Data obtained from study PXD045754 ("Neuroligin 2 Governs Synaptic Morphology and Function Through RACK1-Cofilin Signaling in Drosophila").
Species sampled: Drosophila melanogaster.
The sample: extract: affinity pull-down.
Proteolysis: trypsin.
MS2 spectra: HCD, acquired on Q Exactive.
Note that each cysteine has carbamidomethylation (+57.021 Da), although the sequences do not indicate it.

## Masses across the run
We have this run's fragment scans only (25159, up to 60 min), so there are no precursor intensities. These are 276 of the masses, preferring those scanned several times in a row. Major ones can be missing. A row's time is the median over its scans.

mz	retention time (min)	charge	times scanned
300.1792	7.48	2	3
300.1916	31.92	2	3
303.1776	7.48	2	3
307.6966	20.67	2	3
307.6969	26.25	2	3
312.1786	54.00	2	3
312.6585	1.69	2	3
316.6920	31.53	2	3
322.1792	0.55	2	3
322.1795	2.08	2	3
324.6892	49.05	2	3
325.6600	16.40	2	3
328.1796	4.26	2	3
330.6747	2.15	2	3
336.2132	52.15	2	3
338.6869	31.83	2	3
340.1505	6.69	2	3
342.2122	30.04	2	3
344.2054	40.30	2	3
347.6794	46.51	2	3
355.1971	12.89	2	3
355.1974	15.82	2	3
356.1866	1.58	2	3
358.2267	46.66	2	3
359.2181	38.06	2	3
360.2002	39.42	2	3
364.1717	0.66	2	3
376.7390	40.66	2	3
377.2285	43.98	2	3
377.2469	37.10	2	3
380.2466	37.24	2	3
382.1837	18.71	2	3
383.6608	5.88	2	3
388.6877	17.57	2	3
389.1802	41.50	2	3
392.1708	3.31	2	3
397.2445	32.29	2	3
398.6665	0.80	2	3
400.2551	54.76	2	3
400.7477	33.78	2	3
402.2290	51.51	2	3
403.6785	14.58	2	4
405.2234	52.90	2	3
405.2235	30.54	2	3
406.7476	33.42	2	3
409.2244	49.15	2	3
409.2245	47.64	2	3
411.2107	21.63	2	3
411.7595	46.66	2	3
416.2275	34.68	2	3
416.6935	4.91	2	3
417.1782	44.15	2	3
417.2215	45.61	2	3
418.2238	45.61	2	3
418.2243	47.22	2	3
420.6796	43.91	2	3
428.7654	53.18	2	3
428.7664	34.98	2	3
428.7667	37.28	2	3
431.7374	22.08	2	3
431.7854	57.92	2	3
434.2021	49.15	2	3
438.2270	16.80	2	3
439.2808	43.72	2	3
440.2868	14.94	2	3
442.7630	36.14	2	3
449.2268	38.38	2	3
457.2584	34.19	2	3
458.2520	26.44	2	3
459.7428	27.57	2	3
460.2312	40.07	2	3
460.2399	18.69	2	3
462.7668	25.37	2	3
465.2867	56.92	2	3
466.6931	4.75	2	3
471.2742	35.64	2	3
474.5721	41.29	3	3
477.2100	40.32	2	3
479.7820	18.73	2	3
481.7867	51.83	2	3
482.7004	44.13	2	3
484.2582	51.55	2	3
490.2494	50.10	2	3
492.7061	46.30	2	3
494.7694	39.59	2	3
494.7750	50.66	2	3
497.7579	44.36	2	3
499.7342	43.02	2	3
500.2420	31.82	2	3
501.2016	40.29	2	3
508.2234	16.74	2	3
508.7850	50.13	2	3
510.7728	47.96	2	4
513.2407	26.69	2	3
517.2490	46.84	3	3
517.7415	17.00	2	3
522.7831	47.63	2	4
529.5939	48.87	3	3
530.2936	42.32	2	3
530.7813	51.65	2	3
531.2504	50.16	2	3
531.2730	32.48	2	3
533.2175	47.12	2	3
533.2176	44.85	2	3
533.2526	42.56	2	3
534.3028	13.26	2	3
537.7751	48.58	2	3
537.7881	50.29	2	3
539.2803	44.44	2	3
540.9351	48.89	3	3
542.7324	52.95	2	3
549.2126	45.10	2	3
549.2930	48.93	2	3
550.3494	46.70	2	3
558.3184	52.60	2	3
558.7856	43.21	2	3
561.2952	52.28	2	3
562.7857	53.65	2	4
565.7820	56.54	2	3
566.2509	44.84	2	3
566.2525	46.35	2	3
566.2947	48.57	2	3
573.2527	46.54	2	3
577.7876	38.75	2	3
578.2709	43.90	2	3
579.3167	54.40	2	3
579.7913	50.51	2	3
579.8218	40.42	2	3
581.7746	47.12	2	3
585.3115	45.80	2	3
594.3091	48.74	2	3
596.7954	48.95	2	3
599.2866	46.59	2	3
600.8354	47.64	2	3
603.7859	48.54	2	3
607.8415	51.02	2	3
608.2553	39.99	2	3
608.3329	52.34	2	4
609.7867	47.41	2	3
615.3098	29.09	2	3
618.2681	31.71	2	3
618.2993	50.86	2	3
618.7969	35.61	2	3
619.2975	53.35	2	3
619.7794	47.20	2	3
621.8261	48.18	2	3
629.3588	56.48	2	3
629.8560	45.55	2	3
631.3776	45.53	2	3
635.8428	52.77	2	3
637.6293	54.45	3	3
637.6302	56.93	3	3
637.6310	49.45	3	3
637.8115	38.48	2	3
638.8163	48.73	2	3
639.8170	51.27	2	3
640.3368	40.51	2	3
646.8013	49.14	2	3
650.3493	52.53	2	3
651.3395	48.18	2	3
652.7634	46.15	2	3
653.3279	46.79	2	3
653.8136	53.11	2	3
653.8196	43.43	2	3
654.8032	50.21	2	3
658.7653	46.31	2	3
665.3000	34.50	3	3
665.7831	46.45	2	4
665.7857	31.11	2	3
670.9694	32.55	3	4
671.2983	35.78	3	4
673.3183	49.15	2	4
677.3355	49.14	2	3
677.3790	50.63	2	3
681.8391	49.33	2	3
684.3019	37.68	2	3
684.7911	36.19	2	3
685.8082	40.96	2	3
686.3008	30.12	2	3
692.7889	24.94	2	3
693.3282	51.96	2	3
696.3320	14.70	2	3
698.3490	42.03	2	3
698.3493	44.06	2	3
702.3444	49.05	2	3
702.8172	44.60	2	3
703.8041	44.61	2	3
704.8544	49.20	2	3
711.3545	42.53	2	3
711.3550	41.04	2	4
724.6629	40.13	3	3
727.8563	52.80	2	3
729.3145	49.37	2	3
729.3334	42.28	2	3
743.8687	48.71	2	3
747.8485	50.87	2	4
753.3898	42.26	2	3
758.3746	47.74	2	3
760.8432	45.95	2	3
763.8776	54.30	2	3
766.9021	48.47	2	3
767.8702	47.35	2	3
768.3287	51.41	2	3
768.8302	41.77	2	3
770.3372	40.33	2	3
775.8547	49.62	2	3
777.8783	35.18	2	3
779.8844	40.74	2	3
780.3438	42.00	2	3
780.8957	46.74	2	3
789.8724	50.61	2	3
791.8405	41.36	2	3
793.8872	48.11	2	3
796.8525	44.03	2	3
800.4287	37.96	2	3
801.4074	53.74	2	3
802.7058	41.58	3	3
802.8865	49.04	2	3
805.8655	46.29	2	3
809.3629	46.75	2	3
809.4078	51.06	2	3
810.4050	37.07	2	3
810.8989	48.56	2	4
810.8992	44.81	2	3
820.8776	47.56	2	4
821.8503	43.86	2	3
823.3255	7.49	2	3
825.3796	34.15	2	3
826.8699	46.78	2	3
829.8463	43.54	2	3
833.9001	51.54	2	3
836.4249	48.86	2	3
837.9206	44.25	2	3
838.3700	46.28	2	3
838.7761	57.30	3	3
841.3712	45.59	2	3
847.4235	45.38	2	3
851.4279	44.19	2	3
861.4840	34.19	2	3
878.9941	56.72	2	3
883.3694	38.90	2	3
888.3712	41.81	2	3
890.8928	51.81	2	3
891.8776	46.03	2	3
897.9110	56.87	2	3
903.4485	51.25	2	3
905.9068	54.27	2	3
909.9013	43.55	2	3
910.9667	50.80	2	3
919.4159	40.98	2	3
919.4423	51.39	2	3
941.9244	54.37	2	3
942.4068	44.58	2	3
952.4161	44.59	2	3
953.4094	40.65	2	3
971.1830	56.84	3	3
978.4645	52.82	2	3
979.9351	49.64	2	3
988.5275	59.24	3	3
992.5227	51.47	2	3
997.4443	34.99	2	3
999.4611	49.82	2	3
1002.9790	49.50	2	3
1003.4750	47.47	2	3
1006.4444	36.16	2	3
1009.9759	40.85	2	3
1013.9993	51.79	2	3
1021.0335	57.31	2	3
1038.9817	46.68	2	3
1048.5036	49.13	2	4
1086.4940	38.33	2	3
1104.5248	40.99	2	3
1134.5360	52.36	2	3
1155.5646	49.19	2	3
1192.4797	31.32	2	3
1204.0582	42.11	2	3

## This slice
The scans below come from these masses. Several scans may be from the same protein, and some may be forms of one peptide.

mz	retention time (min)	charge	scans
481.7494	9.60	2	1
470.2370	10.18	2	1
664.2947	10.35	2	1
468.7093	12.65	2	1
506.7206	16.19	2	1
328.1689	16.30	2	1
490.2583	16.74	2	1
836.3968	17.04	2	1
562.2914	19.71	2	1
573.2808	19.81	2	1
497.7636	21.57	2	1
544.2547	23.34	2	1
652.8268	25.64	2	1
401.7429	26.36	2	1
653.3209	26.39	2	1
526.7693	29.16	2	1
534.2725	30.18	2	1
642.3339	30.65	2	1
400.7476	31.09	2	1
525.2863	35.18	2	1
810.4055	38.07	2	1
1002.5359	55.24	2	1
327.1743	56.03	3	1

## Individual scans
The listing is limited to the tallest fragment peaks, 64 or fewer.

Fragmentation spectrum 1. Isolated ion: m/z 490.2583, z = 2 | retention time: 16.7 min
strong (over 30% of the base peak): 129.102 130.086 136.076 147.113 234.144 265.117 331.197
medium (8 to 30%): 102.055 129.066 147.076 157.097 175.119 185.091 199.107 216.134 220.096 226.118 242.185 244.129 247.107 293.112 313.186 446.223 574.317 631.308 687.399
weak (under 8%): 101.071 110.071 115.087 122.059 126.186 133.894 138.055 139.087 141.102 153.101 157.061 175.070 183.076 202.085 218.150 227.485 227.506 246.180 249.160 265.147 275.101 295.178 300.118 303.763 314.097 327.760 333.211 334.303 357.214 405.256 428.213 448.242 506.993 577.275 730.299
Candidates, best first:
* EYIKDPSK	99%
Marked peaks: 102.055 [a1], 129.102 [y1-H2O], 130.086 [y1-NH3], 136.076 [imm(Y)], 147.113 [y1], 157.097 [int PS-CO], 185.091 [int PS], 216.134 [y2-H2O], 234.144 [y2], 242.185 [int IK], 244.129 [int KD], 265.117 [a2], 275.101 [b2-H2O], 293.112 [b2], 300.118 [int DPS], 313.186 [y3-H2O], 331.197 [y3], 357.214 [int IKD], 428.213 [y4-H2O], 446.223 [y4], 574.317 [y5], 631.308 [b5-H2O], 687.399 [y6]

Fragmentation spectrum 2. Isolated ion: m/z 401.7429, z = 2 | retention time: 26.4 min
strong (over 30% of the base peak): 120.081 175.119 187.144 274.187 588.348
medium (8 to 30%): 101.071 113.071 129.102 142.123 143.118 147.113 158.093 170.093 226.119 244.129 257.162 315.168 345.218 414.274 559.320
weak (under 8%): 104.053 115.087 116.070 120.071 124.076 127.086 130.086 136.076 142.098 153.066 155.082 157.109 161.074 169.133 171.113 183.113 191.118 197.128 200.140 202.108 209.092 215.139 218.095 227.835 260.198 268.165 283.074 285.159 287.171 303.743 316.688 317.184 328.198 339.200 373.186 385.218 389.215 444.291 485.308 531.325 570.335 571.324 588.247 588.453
Candidates, best first:
* TIGSVAVR	99%
Marked peaks: 143.118 [int IG-CO], 157.109 [y1-H2O], 158.093 [y1-NH3], 171.113 [int IG], 175.119 [y1], 187.144 [a2], 197.128 [b2-H2O], 215.139 [b2], 226.119 [int GSV-H2O], 244.129 [int GSV], 257.162 [y2-NH3], 274.187 [y2], 315.168 [int GSVA], 328.198 [y3-NH3], 444.291 [y4], 531.325 [y5], 570.335 [y6-H2O], 571.324 [y6-NH3], 588.348 [y6]

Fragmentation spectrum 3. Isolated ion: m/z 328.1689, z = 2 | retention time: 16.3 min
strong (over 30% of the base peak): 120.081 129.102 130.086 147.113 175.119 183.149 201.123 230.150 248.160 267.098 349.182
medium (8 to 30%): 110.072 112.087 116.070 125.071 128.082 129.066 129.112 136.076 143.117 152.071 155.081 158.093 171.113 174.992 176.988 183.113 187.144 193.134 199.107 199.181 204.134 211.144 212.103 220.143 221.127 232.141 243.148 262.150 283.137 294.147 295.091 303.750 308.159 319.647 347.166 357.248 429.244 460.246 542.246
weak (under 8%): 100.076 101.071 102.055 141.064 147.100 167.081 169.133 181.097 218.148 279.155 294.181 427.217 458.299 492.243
Candidates, best first: unidentified

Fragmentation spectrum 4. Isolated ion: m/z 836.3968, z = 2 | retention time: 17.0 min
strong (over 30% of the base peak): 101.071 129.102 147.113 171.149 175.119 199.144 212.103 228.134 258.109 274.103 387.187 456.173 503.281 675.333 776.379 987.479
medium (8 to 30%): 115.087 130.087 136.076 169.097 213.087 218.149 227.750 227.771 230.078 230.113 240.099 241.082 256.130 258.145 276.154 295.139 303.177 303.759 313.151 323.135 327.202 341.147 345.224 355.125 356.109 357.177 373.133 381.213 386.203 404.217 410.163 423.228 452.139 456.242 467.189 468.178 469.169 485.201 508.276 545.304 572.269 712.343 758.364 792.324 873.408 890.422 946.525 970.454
Candidates, best first:
* VVQEDNPNTGDVQEK	99%
Marked peaks: 101.071 [imm(Q)], 129.102 [y1-H2O], 130.087 [y1-NH3], 147.113 [y1], 171.149 [a2], 199.144 [b2], 258.145 [y2-H2O], 274.103 [int TGD], 276.154 [y2], 295.139 [int PNT-H2O], 313.151 [int PNT], 327.202 [b3], 355.125 [int QED-H2O], 357.177 [int VQE], 373.133 [int QED], 386.203 [y3-H2O], 387.187 [y3-NH3], 404.217 [y3], 456.173 [int EDNP], 456.242 [b4], 485.201 [int PNTGD], 503.281 [y4], 675.333 [y6], 758.364 [y7-H2O], 776.379 [y7], 873.408 [y8-NH3], 890.422 [y8], 970.454 [y9-NH3], 987.479 [y9]

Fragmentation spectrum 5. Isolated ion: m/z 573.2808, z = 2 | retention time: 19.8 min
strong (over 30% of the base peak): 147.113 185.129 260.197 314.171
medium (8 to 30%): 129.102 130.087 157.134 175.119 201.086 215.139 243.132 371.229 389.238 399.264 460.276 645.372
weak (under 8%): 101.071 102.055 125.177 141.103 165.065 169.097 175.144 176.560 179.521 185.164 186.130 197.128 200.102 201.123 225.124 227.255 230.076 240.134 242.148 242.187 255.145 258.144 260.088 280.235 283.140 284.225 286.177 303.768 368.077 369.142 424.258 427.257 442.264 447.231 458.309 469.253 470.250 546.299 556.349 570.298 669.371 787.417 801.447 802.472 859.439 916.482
Candidates, best first:
* NDDGVVVGQSR	90%
Marked peaks: 101.071 [imm(Q)], 175.119 [y1], 230.076 [b2], 447.231 [y4], 546.299 [y5], 645.372 [y6], 801.447 [y8], 916.482 [y9]

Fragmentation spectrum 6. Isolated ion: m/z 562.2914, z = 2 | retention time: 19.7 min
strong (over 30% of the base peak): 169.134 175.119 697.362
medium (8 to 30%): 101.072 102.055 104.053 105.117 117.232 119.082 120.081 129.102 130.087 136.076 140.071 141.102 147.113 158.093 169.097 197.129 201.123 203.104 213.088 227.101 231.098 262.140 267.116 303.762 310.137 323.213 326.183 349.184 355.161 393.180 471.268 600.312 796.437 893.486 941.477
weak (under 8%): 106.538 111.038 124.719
Candidates, best first:
* ETPVPEQPAR	99%
Marked peaks: 101.072 [imm(Q)], 102.055 [a1], 141.102 [int PA-CO], 158.093 [y1-NH3], 169.097 [int PA], 169.134 [int PV-CO], 175.119 [y1], 197.129 [int PV], 203.104 [a2], 213.088 [b2-H2O], 227.101 [int PE], 231.098 [b2], 310.137 [b3-H2O], 326.183 [y3-NH3], 349.184 [y6(2+)], 355.161 [int PEQ], 471.268 [y4], 600.312 [y5], 697.362 [y6], 796.437 [y7], 893.486 [y8]

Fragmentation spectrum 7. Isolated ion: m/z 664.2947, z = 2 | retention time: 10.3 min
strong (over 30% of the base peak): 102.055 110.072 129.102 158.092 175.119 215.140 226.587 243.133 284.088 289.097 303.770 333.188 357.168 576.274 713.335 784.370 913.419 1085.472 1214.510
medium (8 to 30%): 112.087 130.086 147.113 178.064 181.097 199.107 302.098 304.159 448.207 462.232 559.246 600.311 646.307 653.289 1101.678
Candidates, best first:
* IEGDEAHNEASR	99%
Marked peaks: 102.055 [imm(E)], 110.072 [imm(H)], 112.087 [imm(R-NH3)], 158.092 [y1-NH3], 175.119 [y1], 215.140 [a2], 243.133 [b2], 284.088 [int EGD-H2O], 302.098 [int EGD], 333.188 [y3], 357.168 [y6(2+)], 448.207 [y8-H2O(2+)], 462.232 [y4], 559.246 [y5-NH3], 576.274 [y5], 713.335 [y6], 784.370 [y7], 913.419 [y8], 1085.472 [y10], 1214.510 [y11]

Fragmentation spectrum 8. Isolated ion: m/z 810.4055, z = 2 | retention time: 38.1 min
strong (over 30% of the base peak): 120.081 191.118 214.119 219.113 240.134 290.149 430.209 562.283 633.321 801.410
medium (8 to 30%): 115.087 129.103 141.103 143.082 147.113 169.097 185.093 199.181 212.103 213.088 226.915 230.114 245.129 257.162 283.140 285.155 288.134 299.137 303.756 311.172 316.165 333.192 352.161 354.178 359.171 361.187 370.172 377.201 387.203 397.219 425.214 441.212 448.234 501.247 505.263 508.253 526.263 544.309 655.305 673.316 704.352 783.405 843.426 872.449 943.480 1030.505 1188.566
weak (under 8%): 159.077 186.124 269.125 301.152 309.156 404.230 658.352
Candidates, best first:
* FAAAASASAAPAAGGATEK	99%
Marked peaks: 115.087 [int AA-CO], 120.081 [imm(F)], 129.103 [y1-H2O], 141.103 [int AP-CO], 143.082 [int AA], 147.113 [y1], 159.077 [int AS], 169.097 [int AP], 191.118 [a2], 212.103 [int AAS-H2O], 214.119 [int AAA], 219.113 [b2], 230.114 [int AAS], 240.134 [int AAP], 285.155 [int AAAA], 290.149 [b3], 301.152 [int AAAS], 311.172 [int AAPA], 333.192 [a4], 354.178 [int PAAGG], 361.187 [b4], 377.201 [y3], 425.214 [int PAAGGA], 448.234 [y4], 501.247 [b6-H2O], 505.263 [y5], 562.283 [y6], 633.321 [y7], 704.352 [y8], 783.405 [y9-H2O], 801.410 [y9], 872.449 [y10], 943.480 [y11], 1030.505 [y12], 1188.566 [y14]

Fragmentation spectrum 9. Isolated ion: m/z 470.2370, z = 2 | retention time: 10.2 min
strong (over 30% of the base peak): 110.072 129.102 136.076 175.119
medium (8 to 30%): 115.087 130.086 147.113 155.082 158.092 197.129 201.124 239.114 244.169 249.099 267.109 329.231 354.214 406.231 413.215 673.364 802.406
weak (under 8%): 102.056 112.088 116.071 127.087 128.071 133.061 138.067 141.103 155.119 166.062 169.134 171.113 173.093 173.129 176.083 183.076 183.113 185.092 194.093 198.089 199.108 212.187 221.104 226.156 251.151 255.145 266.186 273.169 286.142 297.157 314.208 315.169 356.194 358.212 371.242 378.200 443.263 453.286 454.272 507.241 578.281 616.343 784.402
Candidates, best first:
* HEGSVGPTR	80%
* HEGALQER	15%
The fragments do not clearly separate these candidates.
Marked peaks, taking the likeliest candidate: 102.056 [imm(E)], 110.072 [imm(H)], 112.088 [imm(R-NH3)], 158.092 [y1-NH3], 175.119 [y1], 239.114 [a2], 249.099 [b2-H2O], 267.109 [b2], 356.194 [y3-NH3], 413.215 [y4-NH3], 616.343 [y6], 673.364 [y7], 784.402 [y8-H2O], 802.406 [y8]

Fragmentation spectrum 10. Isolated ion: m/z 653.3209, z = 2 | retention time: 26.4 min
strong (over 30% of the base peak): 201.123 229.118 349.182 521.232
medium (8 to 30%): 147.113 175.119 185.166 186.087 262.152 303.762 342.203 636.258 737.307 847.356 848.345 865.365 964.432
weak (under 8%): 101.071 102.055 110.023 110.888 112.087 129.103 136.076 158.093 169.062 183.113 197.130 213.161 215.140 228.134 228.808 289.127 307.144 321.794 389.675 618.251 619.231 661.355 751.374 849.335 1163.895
Candidates, best first:
* VELVQTN(deam)GDSSR	99%
Marked peaks: 101.071 [imm(Q)], 102.055 [imm(E)], 112.087 [imm(R-NH3)], 158.093 [y1-NH3], 175.119 [y1], 185.166 [int LV-CO], 201.123 [a2], 213.161 [int LV], 228.134 [int VQ], 229.118 [b2], 262.152 [y2], 342.203 [b3], 349.182 [y3], 521.232 [y5], 618.251 [y6-H2O], 619.231 [y6-NH3], 636.258 [y6], 737.307 [y7], 847.356 [y8-H2O], 848.345 [y8-NH3], 865.365 [y8], 964.432 [y9]

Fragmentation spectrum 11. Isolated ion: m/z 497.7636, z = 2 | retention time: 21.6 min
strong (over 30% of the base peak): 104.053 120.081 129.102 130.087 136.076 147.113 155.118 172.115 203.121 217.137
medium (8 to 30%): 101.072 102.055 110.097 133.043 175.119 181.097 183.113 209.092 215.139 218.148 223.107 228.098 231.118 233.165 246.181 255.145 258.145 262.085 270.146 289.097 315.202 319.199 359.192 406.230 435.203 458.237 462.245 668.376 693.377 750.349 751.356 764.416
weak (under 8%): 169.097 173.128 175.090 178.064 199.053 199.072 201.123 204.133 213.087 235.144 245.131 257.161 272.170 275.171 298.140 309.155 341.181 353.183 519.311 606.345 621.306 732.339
Candidates, best first:
* VMASSISTAK	99%
Marked peaks: 104.053 [imm(M)], 129.102 [y1-H2O], 130.087 [y1-NH3], 147.113 [y1], 201.123 [y2-NH3], 203.121 [a2], 218.148 [y2], 231.118 [b2], 319.199 [y3], 359.192 [int ASSI], 406.230 [y4], 519.311 [y5], 606.345 [y6], 693.377 [y7], 764.416 [y8]

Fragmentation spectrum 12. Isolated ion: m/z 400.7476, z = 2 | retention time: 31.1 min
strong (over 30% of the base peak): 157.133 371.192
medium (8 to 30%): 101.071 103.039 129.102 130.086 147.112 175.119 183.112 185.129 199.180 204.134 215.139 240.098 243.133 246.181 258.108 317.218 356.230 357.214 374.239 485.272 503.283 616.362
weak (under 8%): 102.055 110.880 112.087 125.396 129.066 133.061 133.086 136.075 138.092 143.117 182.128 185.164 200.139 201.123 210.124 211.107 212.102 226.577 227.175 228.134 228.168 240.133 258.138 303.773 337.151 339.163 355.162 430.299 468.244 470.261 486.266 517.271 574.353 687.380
Candidates, best first:
* ALIEQVK	40%
* ALLEQVK	40%
Leucine and isoleucine cannot be told apart here.
Marked peaks, taking the likeliest candidate: 101.071 [imm(Q)], 102.055 [imm(E)], 129.102 [y1-H2O], 130.086 [y1-NH3], 147.112 [y1], 157.133 [a2], 185.129 [b2], 199.180 [int LI-CO], 200.139 [int QV-CO], 215.139 [int IE-CO], 227.175 [int LI], 228.134 [int QV], 228.168 [y2-H2O], 240.098 [int EQ-H2O], 243.133 [int IE], 246.181 [y2], 258.108 [int EQ], 356.230 [y3-H2O], 357.214 [y3-NH3], 371.192 [int IEQ], 374.239 [y3], 470.261 [int IEQV], 485.272 [y4-H2O], 503.283 [y4], 616.362 [y5]

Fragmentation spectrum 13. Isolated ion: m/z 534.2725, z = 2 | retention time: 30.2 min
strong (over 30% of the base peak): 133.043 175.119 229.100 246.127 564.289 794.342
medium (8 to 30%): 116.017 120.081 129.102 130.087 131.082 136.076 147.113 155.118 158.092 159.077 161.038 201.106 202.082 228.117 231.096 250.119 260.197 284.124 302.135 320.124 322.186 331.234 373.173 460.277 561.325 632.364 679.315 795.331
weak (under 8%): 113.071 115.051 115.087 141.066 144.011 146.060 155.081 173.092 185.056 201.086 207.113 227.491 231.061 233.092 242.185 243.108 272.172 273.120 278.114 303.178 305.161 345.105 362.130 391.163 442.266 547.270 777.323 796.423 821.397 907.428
Candidates, best first:
* ASNYATEALK	99%
Marked peaks: 129.102 [y1-H2O], 130.087 [y1-NH3], 131.082 [a2], 136.076 [imm(Y)], 141.066 [b2-H2O], 147.113 [y1], 159.077 [b2], 242.185 [y2-H2O], 260.197 [y2], 273.120 [b3], 284.124 [int ATE-H2O], 302.135 [int ATE], 331.234 [y3], 373.173 [int ATEA], 442.266 [y4-H2O], 460.277 [y4], 561.325 [y5], 632.364 [y6]
Apparently also in the isolation window: CLDDNQFR [z=2] - 175.119 [y1], 322.186 [y2], 564.289 [y4], 679.315 [y5], 794.342 [y6], 907.428 [y7]

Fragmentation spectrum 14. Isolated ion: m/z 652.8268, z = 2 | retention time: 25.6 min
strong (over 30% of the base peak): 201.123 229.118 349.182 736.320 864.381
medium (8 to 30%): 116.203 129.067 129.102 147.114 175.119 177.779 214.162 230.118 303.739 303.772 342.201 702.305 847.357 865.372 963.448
Against scan 10, this peptide measures about 0.99 Da lighter. Recurring here: scan 10's b2, b3, y1 and y3. Moved by the same mass: that scan's y7 to 736.320, y8 to 864.381, y9 to 963.448.
Candidates, best first:
* VELVQTNGDSSR	95%
Marked peaks: 175.119 [y1], 201.123 [a2], 229.118 [b2], 342.201 [b3], 349.182 [y3], 736.320 [y7], 847.357 [y8-NH3], 864.381 [y8], 963.448 [y9]

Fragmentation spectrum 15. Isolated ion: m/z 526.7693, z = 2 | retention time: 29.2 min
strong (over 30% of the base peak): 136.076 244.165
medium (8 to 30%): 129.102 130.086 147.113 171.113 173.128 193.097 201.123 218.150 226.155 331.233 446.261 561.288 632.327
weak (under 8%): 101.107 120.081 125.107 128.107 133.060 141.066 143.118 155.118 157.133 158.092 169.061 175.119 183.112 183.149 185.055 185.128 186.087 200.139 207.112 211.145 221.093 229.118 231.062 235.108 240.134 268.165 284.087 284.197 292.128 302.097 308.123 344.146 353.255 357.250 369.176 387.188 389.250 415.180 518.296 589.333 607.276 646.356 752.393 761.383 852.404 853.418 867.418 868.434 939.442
Candidates, best first:
* LSGYAN(deam)DLAK	99%
Marked peaks: 101.107 [imm(K)], 129.102 [y1-H2O], 130.086 [y1-NH3], 136.076 [imm(Y)], 147.113 [y1], 173.128 [a2], 183.112 [b2-H2O], 200.139 [y2-H2O], 201.123 [b2], 218.150 [y2], 240.134 [b3-H2O], 292.128 [int GYA], 302.097 [int AN(deam)D], 308.123 [int SGY], 331.233 [y3], 344.146 [int N(deam)DL], 415.180 [int AN(deam)DL], 446.261 [y4], 561.288 [y5], 607.276 [b6], 632.327 [y6], 852.404 [y8], 939.442 [y9]

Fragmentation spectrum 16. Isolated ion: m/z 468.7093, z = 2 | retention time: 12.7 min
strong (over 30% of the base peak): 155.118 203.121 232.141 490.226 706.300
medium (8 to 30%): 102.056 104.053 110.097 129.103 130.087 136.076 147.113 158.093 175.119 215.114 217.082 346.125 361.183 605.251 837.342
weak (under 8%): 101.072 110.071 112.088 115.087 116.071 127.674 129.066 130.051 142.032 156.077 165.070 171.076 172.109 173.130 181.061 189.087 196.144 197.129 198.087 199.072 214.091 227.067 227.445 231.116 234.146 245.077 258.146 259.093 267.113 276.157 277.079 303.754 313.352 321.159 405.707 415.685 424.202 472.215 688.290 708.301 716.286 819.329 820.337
Candidates, best first:
* VMTDEEGR	99%
Marked peaks: 102.056 [imm(E)], 104.053 [imm(M)], 112.088 [imm(R-NH3)], 158.093 [y1-NH3], 175.119 [y1], 189.087 [int TD-CO], 199.072 [int TD-H2O], 203.121 [a2], 215.114 [y2-NH3], 217.082 [int TD], 227.067 [int DE-H2O], 231.116 [b2], 232.141 [y2], 245.077 [int DE], 259.093 [int EE], 346.125 [int TDE], 361.183 [y3], 472.215 [y4-H2O], 490.226 [y4], 605.251 [y5], 688.290 [y6-H2O], 706.300 [y6], 819.329 [y7-H2O], 837.342 [y7]

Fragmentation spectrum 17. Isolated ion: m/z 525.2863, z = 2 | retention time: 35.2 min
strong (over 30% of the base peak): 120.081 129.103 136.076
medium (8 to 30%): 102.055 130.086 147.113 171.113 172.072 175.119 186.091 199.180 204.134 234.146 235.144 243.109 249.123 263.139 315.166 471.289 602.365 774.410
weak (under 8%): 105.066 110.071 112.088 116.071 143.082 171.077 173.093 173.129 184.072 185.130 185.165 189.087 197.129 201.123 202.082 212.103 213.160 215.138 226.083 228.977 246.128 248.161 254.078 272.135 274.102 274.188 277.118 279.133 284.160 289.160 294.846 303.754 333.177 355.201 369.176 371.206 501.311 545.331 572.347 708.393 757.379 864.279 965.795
Candidates, best first:
* NGAVYVIEGK	95%
Marked peaks: 102.055 [imm(E)], 129.103 [y1-H2O], 130.086 [y1-NH3], 136.076 [imm(Y)], 147.113 [y1], 172.072 [b2], 204.134 [y2], 226.083 [b3-NH3], 243.109 [b3], 315.166 [y3-H2O], 333.177 [y3], 545.331 [y5], 708.393 [y6]

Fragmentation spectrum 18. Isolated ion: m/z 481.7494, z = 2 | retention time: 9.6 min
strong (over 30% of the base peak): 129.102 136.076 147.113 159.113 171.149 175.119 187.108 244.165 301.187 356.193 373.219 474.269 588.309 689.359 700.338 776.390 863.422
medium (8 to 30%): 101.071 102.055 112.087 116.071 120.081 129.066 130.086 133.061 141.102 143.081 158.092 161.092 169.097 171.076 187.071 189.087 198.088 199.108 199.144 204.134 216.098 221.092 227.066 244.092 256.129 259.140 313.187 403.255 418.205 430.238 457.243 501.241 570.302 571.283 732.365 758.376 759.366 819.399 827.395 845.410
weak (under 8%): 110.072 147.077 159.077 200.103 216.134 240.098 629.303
Candidates, best first:
* VSSTNTPTR	99%
Marked peaks: 112.087 [imm(R-NH3)], 158.092 [y1-NH3], 159.113 [a2], 161.092 [int ST-CO], 169.097 [b2-H2O], 171.076 [int ST-H2O], 175.119 [y1], 187.108 [b2], 189.087 [int ST], 198.088 [int TN-H2O], 199.108 [int TP], 216.098 [int TN], 256.129 [b3-H2O], 259.140 [y2-NH3], 356.193 [y3-NH3], 373.219 [y3], 457.243 [y4-NH3], 474.269 [y4], 570.302 [y5-H2O], 571.283 [y5-NH3], 588.309 [y5], 689.359 [y6], 758.376 [y7-H2O], 759.366 [y7-NH3], 776.390 [y7], 845.410 [y8-H2O], 863.422 [y8]

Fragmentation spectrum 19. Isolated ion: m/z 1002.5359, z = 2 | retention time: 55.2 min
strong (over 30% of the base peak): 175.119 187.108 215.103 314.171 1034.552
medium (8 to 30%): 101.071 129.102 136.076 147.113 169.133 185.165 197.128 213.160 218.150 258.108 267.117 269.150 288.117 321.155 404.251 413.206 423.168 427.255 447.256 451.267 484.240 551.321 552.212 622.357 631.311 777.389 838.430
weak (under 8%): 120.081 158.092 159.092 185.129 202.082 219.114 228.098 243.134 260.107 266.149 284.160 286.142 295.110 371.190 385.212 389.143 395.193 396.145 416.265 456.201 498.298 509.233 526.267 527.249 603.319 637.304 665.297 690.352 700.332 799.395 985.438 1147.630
Candidates, best first:
* DVVIANSGTLPVSEAFSVAK	99%
Marked peaks: 120.081 [imm(F)], 129.102 [y1-H2O], 147.113 [y1], 169.133 [int PV-CO], 185.129 [int IA], 185.165 [int VI-CO], 187.108 [a2], 197.128 [int PV], 202.082 [int NS], 213.160 [int VI], 215.103 [b2], 218.150 [y2], 219.114 [int AF], 266.149 [int PVS-H2O], 284.160 [int PVS], 288.117 [int SEA], 314.171 [b3], 404.251 [y4], 427.255 [b4], 484.240 [int PVSEA], 551.321 [y5], 622.357 [y6], 631.311 [int PVSEAF], 838.430 [y8], 1034.552 [y10], 1147.630 [y11]

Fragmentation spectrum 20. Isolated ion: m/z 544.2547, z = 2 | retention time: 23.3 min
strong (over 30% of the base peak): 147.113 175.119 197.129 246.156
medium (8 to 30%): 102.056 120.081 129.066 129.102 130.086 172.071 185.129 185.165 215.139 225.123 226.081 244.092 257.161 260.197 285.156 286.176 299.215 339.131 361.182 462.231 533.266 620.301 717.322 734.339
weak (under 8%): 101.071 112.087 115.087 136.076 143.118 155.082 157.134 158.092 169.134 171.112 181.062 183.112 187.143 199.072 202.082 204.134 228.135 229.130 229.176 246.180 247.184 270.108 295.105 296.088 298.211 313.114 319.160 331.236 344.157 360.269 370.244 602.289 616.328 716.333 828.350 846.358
Candidates, best first:
* (pyro)-QIENSATDAR	99%
Marked peaks: 101.071 [imm(Q)], 102.056 [imm(E)], 112.087 [imm(R-NH3)], 158.092 [y1-NH3], 175.119 [y1], 197.129 [a2], 202.082 [int NS], 225.123 [b2], 226.081 [int EN-H2O], 229.130 [y2-NH3], 244.092 [int EN], 246.156 [y2], 344.157 [y3-NH3], 361.182 [y3], 462.231 [y4], 533.266 [y5], 602.289 [y6-H2O], 620.301 [y6], 716.333 [y7-H2O], 717.322 [y7-NH3], 734.339 [y7], 846.358 [y8-NH3]

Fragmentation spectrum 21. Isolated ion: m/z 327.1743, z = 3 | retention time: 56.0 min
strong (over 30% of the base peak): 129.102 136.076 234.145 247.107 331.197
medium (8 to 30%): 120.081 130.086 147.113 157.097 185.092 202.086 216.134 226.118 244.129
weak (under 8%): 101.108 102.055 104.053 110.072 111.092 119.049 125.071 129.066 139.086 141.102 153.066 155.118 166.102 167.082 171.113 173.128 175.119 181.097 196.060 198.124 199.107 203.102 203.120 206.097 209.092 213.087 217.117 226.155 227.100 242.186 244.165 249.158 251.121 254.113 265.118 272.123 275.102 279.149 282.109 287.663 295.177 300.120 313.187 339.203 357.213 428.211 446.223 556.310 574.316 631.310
The same neutral mass as scan 1, at another charge, but 39 min later. Shared peaks include that scan's y1, y2, y3, y4 and y5.
Candidates, best first:
* EYIKDPSK	99%
Marked peaks: 101.108 [imm(K)], 102.055 [a1], 129.102 [y1-H2O], 130.086 [y1-NH3], 136.076 [imm(Y)], 147.113 [y1], 157.097 [y3-H2O(2+)], 166.102 [y3(2+)], 167.082 [int PS-H2O], 185.092 [int PS], 213.087 [int DP], 216.134 [y2-H2O], 217.117 [y2-NH3], 234.145 [y2], 242.186 [int IK], 244.129 [int KD], 265.118 [a2], 275.102 [b2-H2O], 279.149 [y5-NH3(2+)], 282.109 [int DPS-H2O], 287.663 [y5(2+)], 300.120 [int DPS], 313.187 [y3-H2O], 331.197 [y3], 357.213 [int IKD], 428.211 [y4-H2O], 446.223 [y4], 556.310 [y5-H2O], 574.316 [y5], 631.310 [b5-H2O]

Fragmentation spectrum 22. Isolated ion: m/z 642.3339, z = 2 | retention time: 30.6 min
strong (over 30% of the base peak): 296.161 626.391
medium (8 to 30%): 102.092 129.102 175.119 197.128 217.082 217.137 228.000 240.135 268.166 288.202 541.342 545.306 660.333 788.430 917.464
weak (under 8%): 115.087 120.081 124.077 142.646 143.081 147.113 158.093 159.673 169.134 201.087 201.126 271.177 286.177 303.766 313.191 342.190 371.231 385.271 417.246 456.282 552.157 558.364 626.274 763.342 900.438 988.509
Candidates, best first:
* (pyro)-QLAAEKDQEIR	99%
Marked peaks: 115.087 [int AA-CO], 143.081 [int AA], 158.093 [y1-NH3], 175.119 [y1], 197.128 [a2], 201.087 [int AE], 268.166 [a3], 271.177 [y2-NH3], 288.202 [y2], 296.161 [b3], 417.246 [y3], 545.306 [y4], 660.333 [y5], 788.430 [y6], 900.438 [y7-NH3], 917.464 [y7], 988.509 [y8]

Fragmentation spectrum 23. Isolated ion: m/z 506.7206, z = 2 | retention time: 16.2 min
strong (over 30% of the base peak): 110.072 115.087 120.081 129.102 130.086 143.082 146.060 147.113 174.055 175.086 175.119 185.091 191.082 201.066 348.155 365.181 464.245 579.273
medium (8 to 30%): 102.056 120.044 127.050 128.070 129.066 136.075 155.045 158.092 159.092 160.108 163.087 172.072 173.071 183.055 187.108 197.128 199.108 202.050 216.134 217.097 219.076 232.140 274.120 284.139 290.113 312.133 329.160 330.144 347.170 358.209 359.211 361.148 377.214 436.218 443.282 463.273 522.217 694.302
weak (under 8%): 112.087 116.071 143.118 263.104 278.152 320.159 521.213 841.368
Candidates, best first:
* GNFDDSTTR	99%
Marked peaks: 112.087 [imm(R-NH3)], 120.081 [imm(F)], 155.045 [b2-NH3], 158.092 [y1-NH3], 172.072 [b2], 175.119 [y1], 377.214 [y3], 464.245 [y4], 579.273 [y5], 694.302 [y6], 841.368 [y7]

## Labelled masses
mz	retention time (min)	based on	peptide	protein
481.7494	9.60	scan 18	VSSTNTPTR	Nup44A
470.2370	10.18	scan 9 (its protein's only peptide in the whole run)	HEGSVGPTR (uncertain)	IP11341p (Q9VB17), if the peptide is right (rests on one peptide)
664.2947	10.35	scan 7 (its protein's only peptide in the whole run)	IEGDEAHNEASR	Polr2H (rests on one peptide)
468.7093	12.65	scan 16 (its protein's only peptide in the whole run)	VMTDEEGR	pAbp (rests on one peptide)
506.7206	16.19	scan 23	GNFDDSTTR	for
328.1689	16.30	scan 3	not assigned	-
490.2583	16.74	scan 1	EYIKDPSK	RpLP0
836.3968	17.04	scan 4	VVQEDNPNTGDVQEK	Srp68
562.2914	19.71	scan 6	ETPVPEQPAR	bnb
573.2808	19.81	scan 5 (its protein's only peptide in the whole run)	NDDGVVVGQSR	Sfxn2 (rests on one peptide)
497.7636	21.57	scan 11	VMASSISTAK	3'(2'),5'-bisphosphate nucleotidase 1 (Q9VAG9)
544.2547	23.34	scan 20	(pyro)-QIENSATDAR	Peptidyl-prolyl cis-trans isomerase (Q9W227)
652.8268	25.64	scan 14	VELVQTNGDSSR	for
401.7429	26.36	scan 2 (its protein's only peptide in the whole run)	TIGSVAVR	IP10809p (Q4V4B1) (rests on one peptide)
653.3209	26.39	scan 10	VELVQTN(deam)GDSSR	for
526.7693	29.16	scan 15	LSGYAN(deam)DLAK	Fer2LCH
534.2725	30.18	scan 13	ASNYATEALK	Srp68
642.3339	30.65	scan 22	(pyro)-QLAAEKDQEIR	Etf-QO
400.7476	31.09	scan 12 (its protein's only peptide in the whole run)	ALIEQVK (I or L uncertain)	Xpc (rests on one peptide)
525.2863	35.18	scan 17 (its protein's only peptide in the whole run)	NGAVYVIEGK	Pdh (rests on one peptide)
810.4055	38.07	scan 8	FAAAASASAAPAAGGATEK	RpLP0
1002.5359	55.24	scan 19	DVVIANSGTLPVSEAFSVAK	Peptidyl-prolyl cis-trans isomerase (Q9W227)
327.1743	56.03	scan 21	EYIKDPSK	RpLP0

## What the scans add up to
- Scans 1, 8 and 21: 2 peptides of Large ribosomal subunit protein uL10 (RpLP0, P19889). These scans cover residues 267-293 of its 317 residues.
- Scans 4 and 13: 2 peptides of Signal recognition particle subunit SRP68 (Srp68, Q9VSS2). These scans cover residues 2-16 and 462-471 of its 604 residues.
- Scans 10, 14 and 23: 2 peptides of cGMP-dependent protein kinase, isozyme 2 forms cD4/T1/T3A/T3B (for, Q03043). These scans cover residues 791-802 and 871-879 of its 1088 residues.
- Scans 19 and 20: 2 peptides of Peptidyl-prolyl cis-trans isomerase (Dmel\CG2852, Q9W227). These scans cover residues 166-175 and 181-200 of its 205 residues.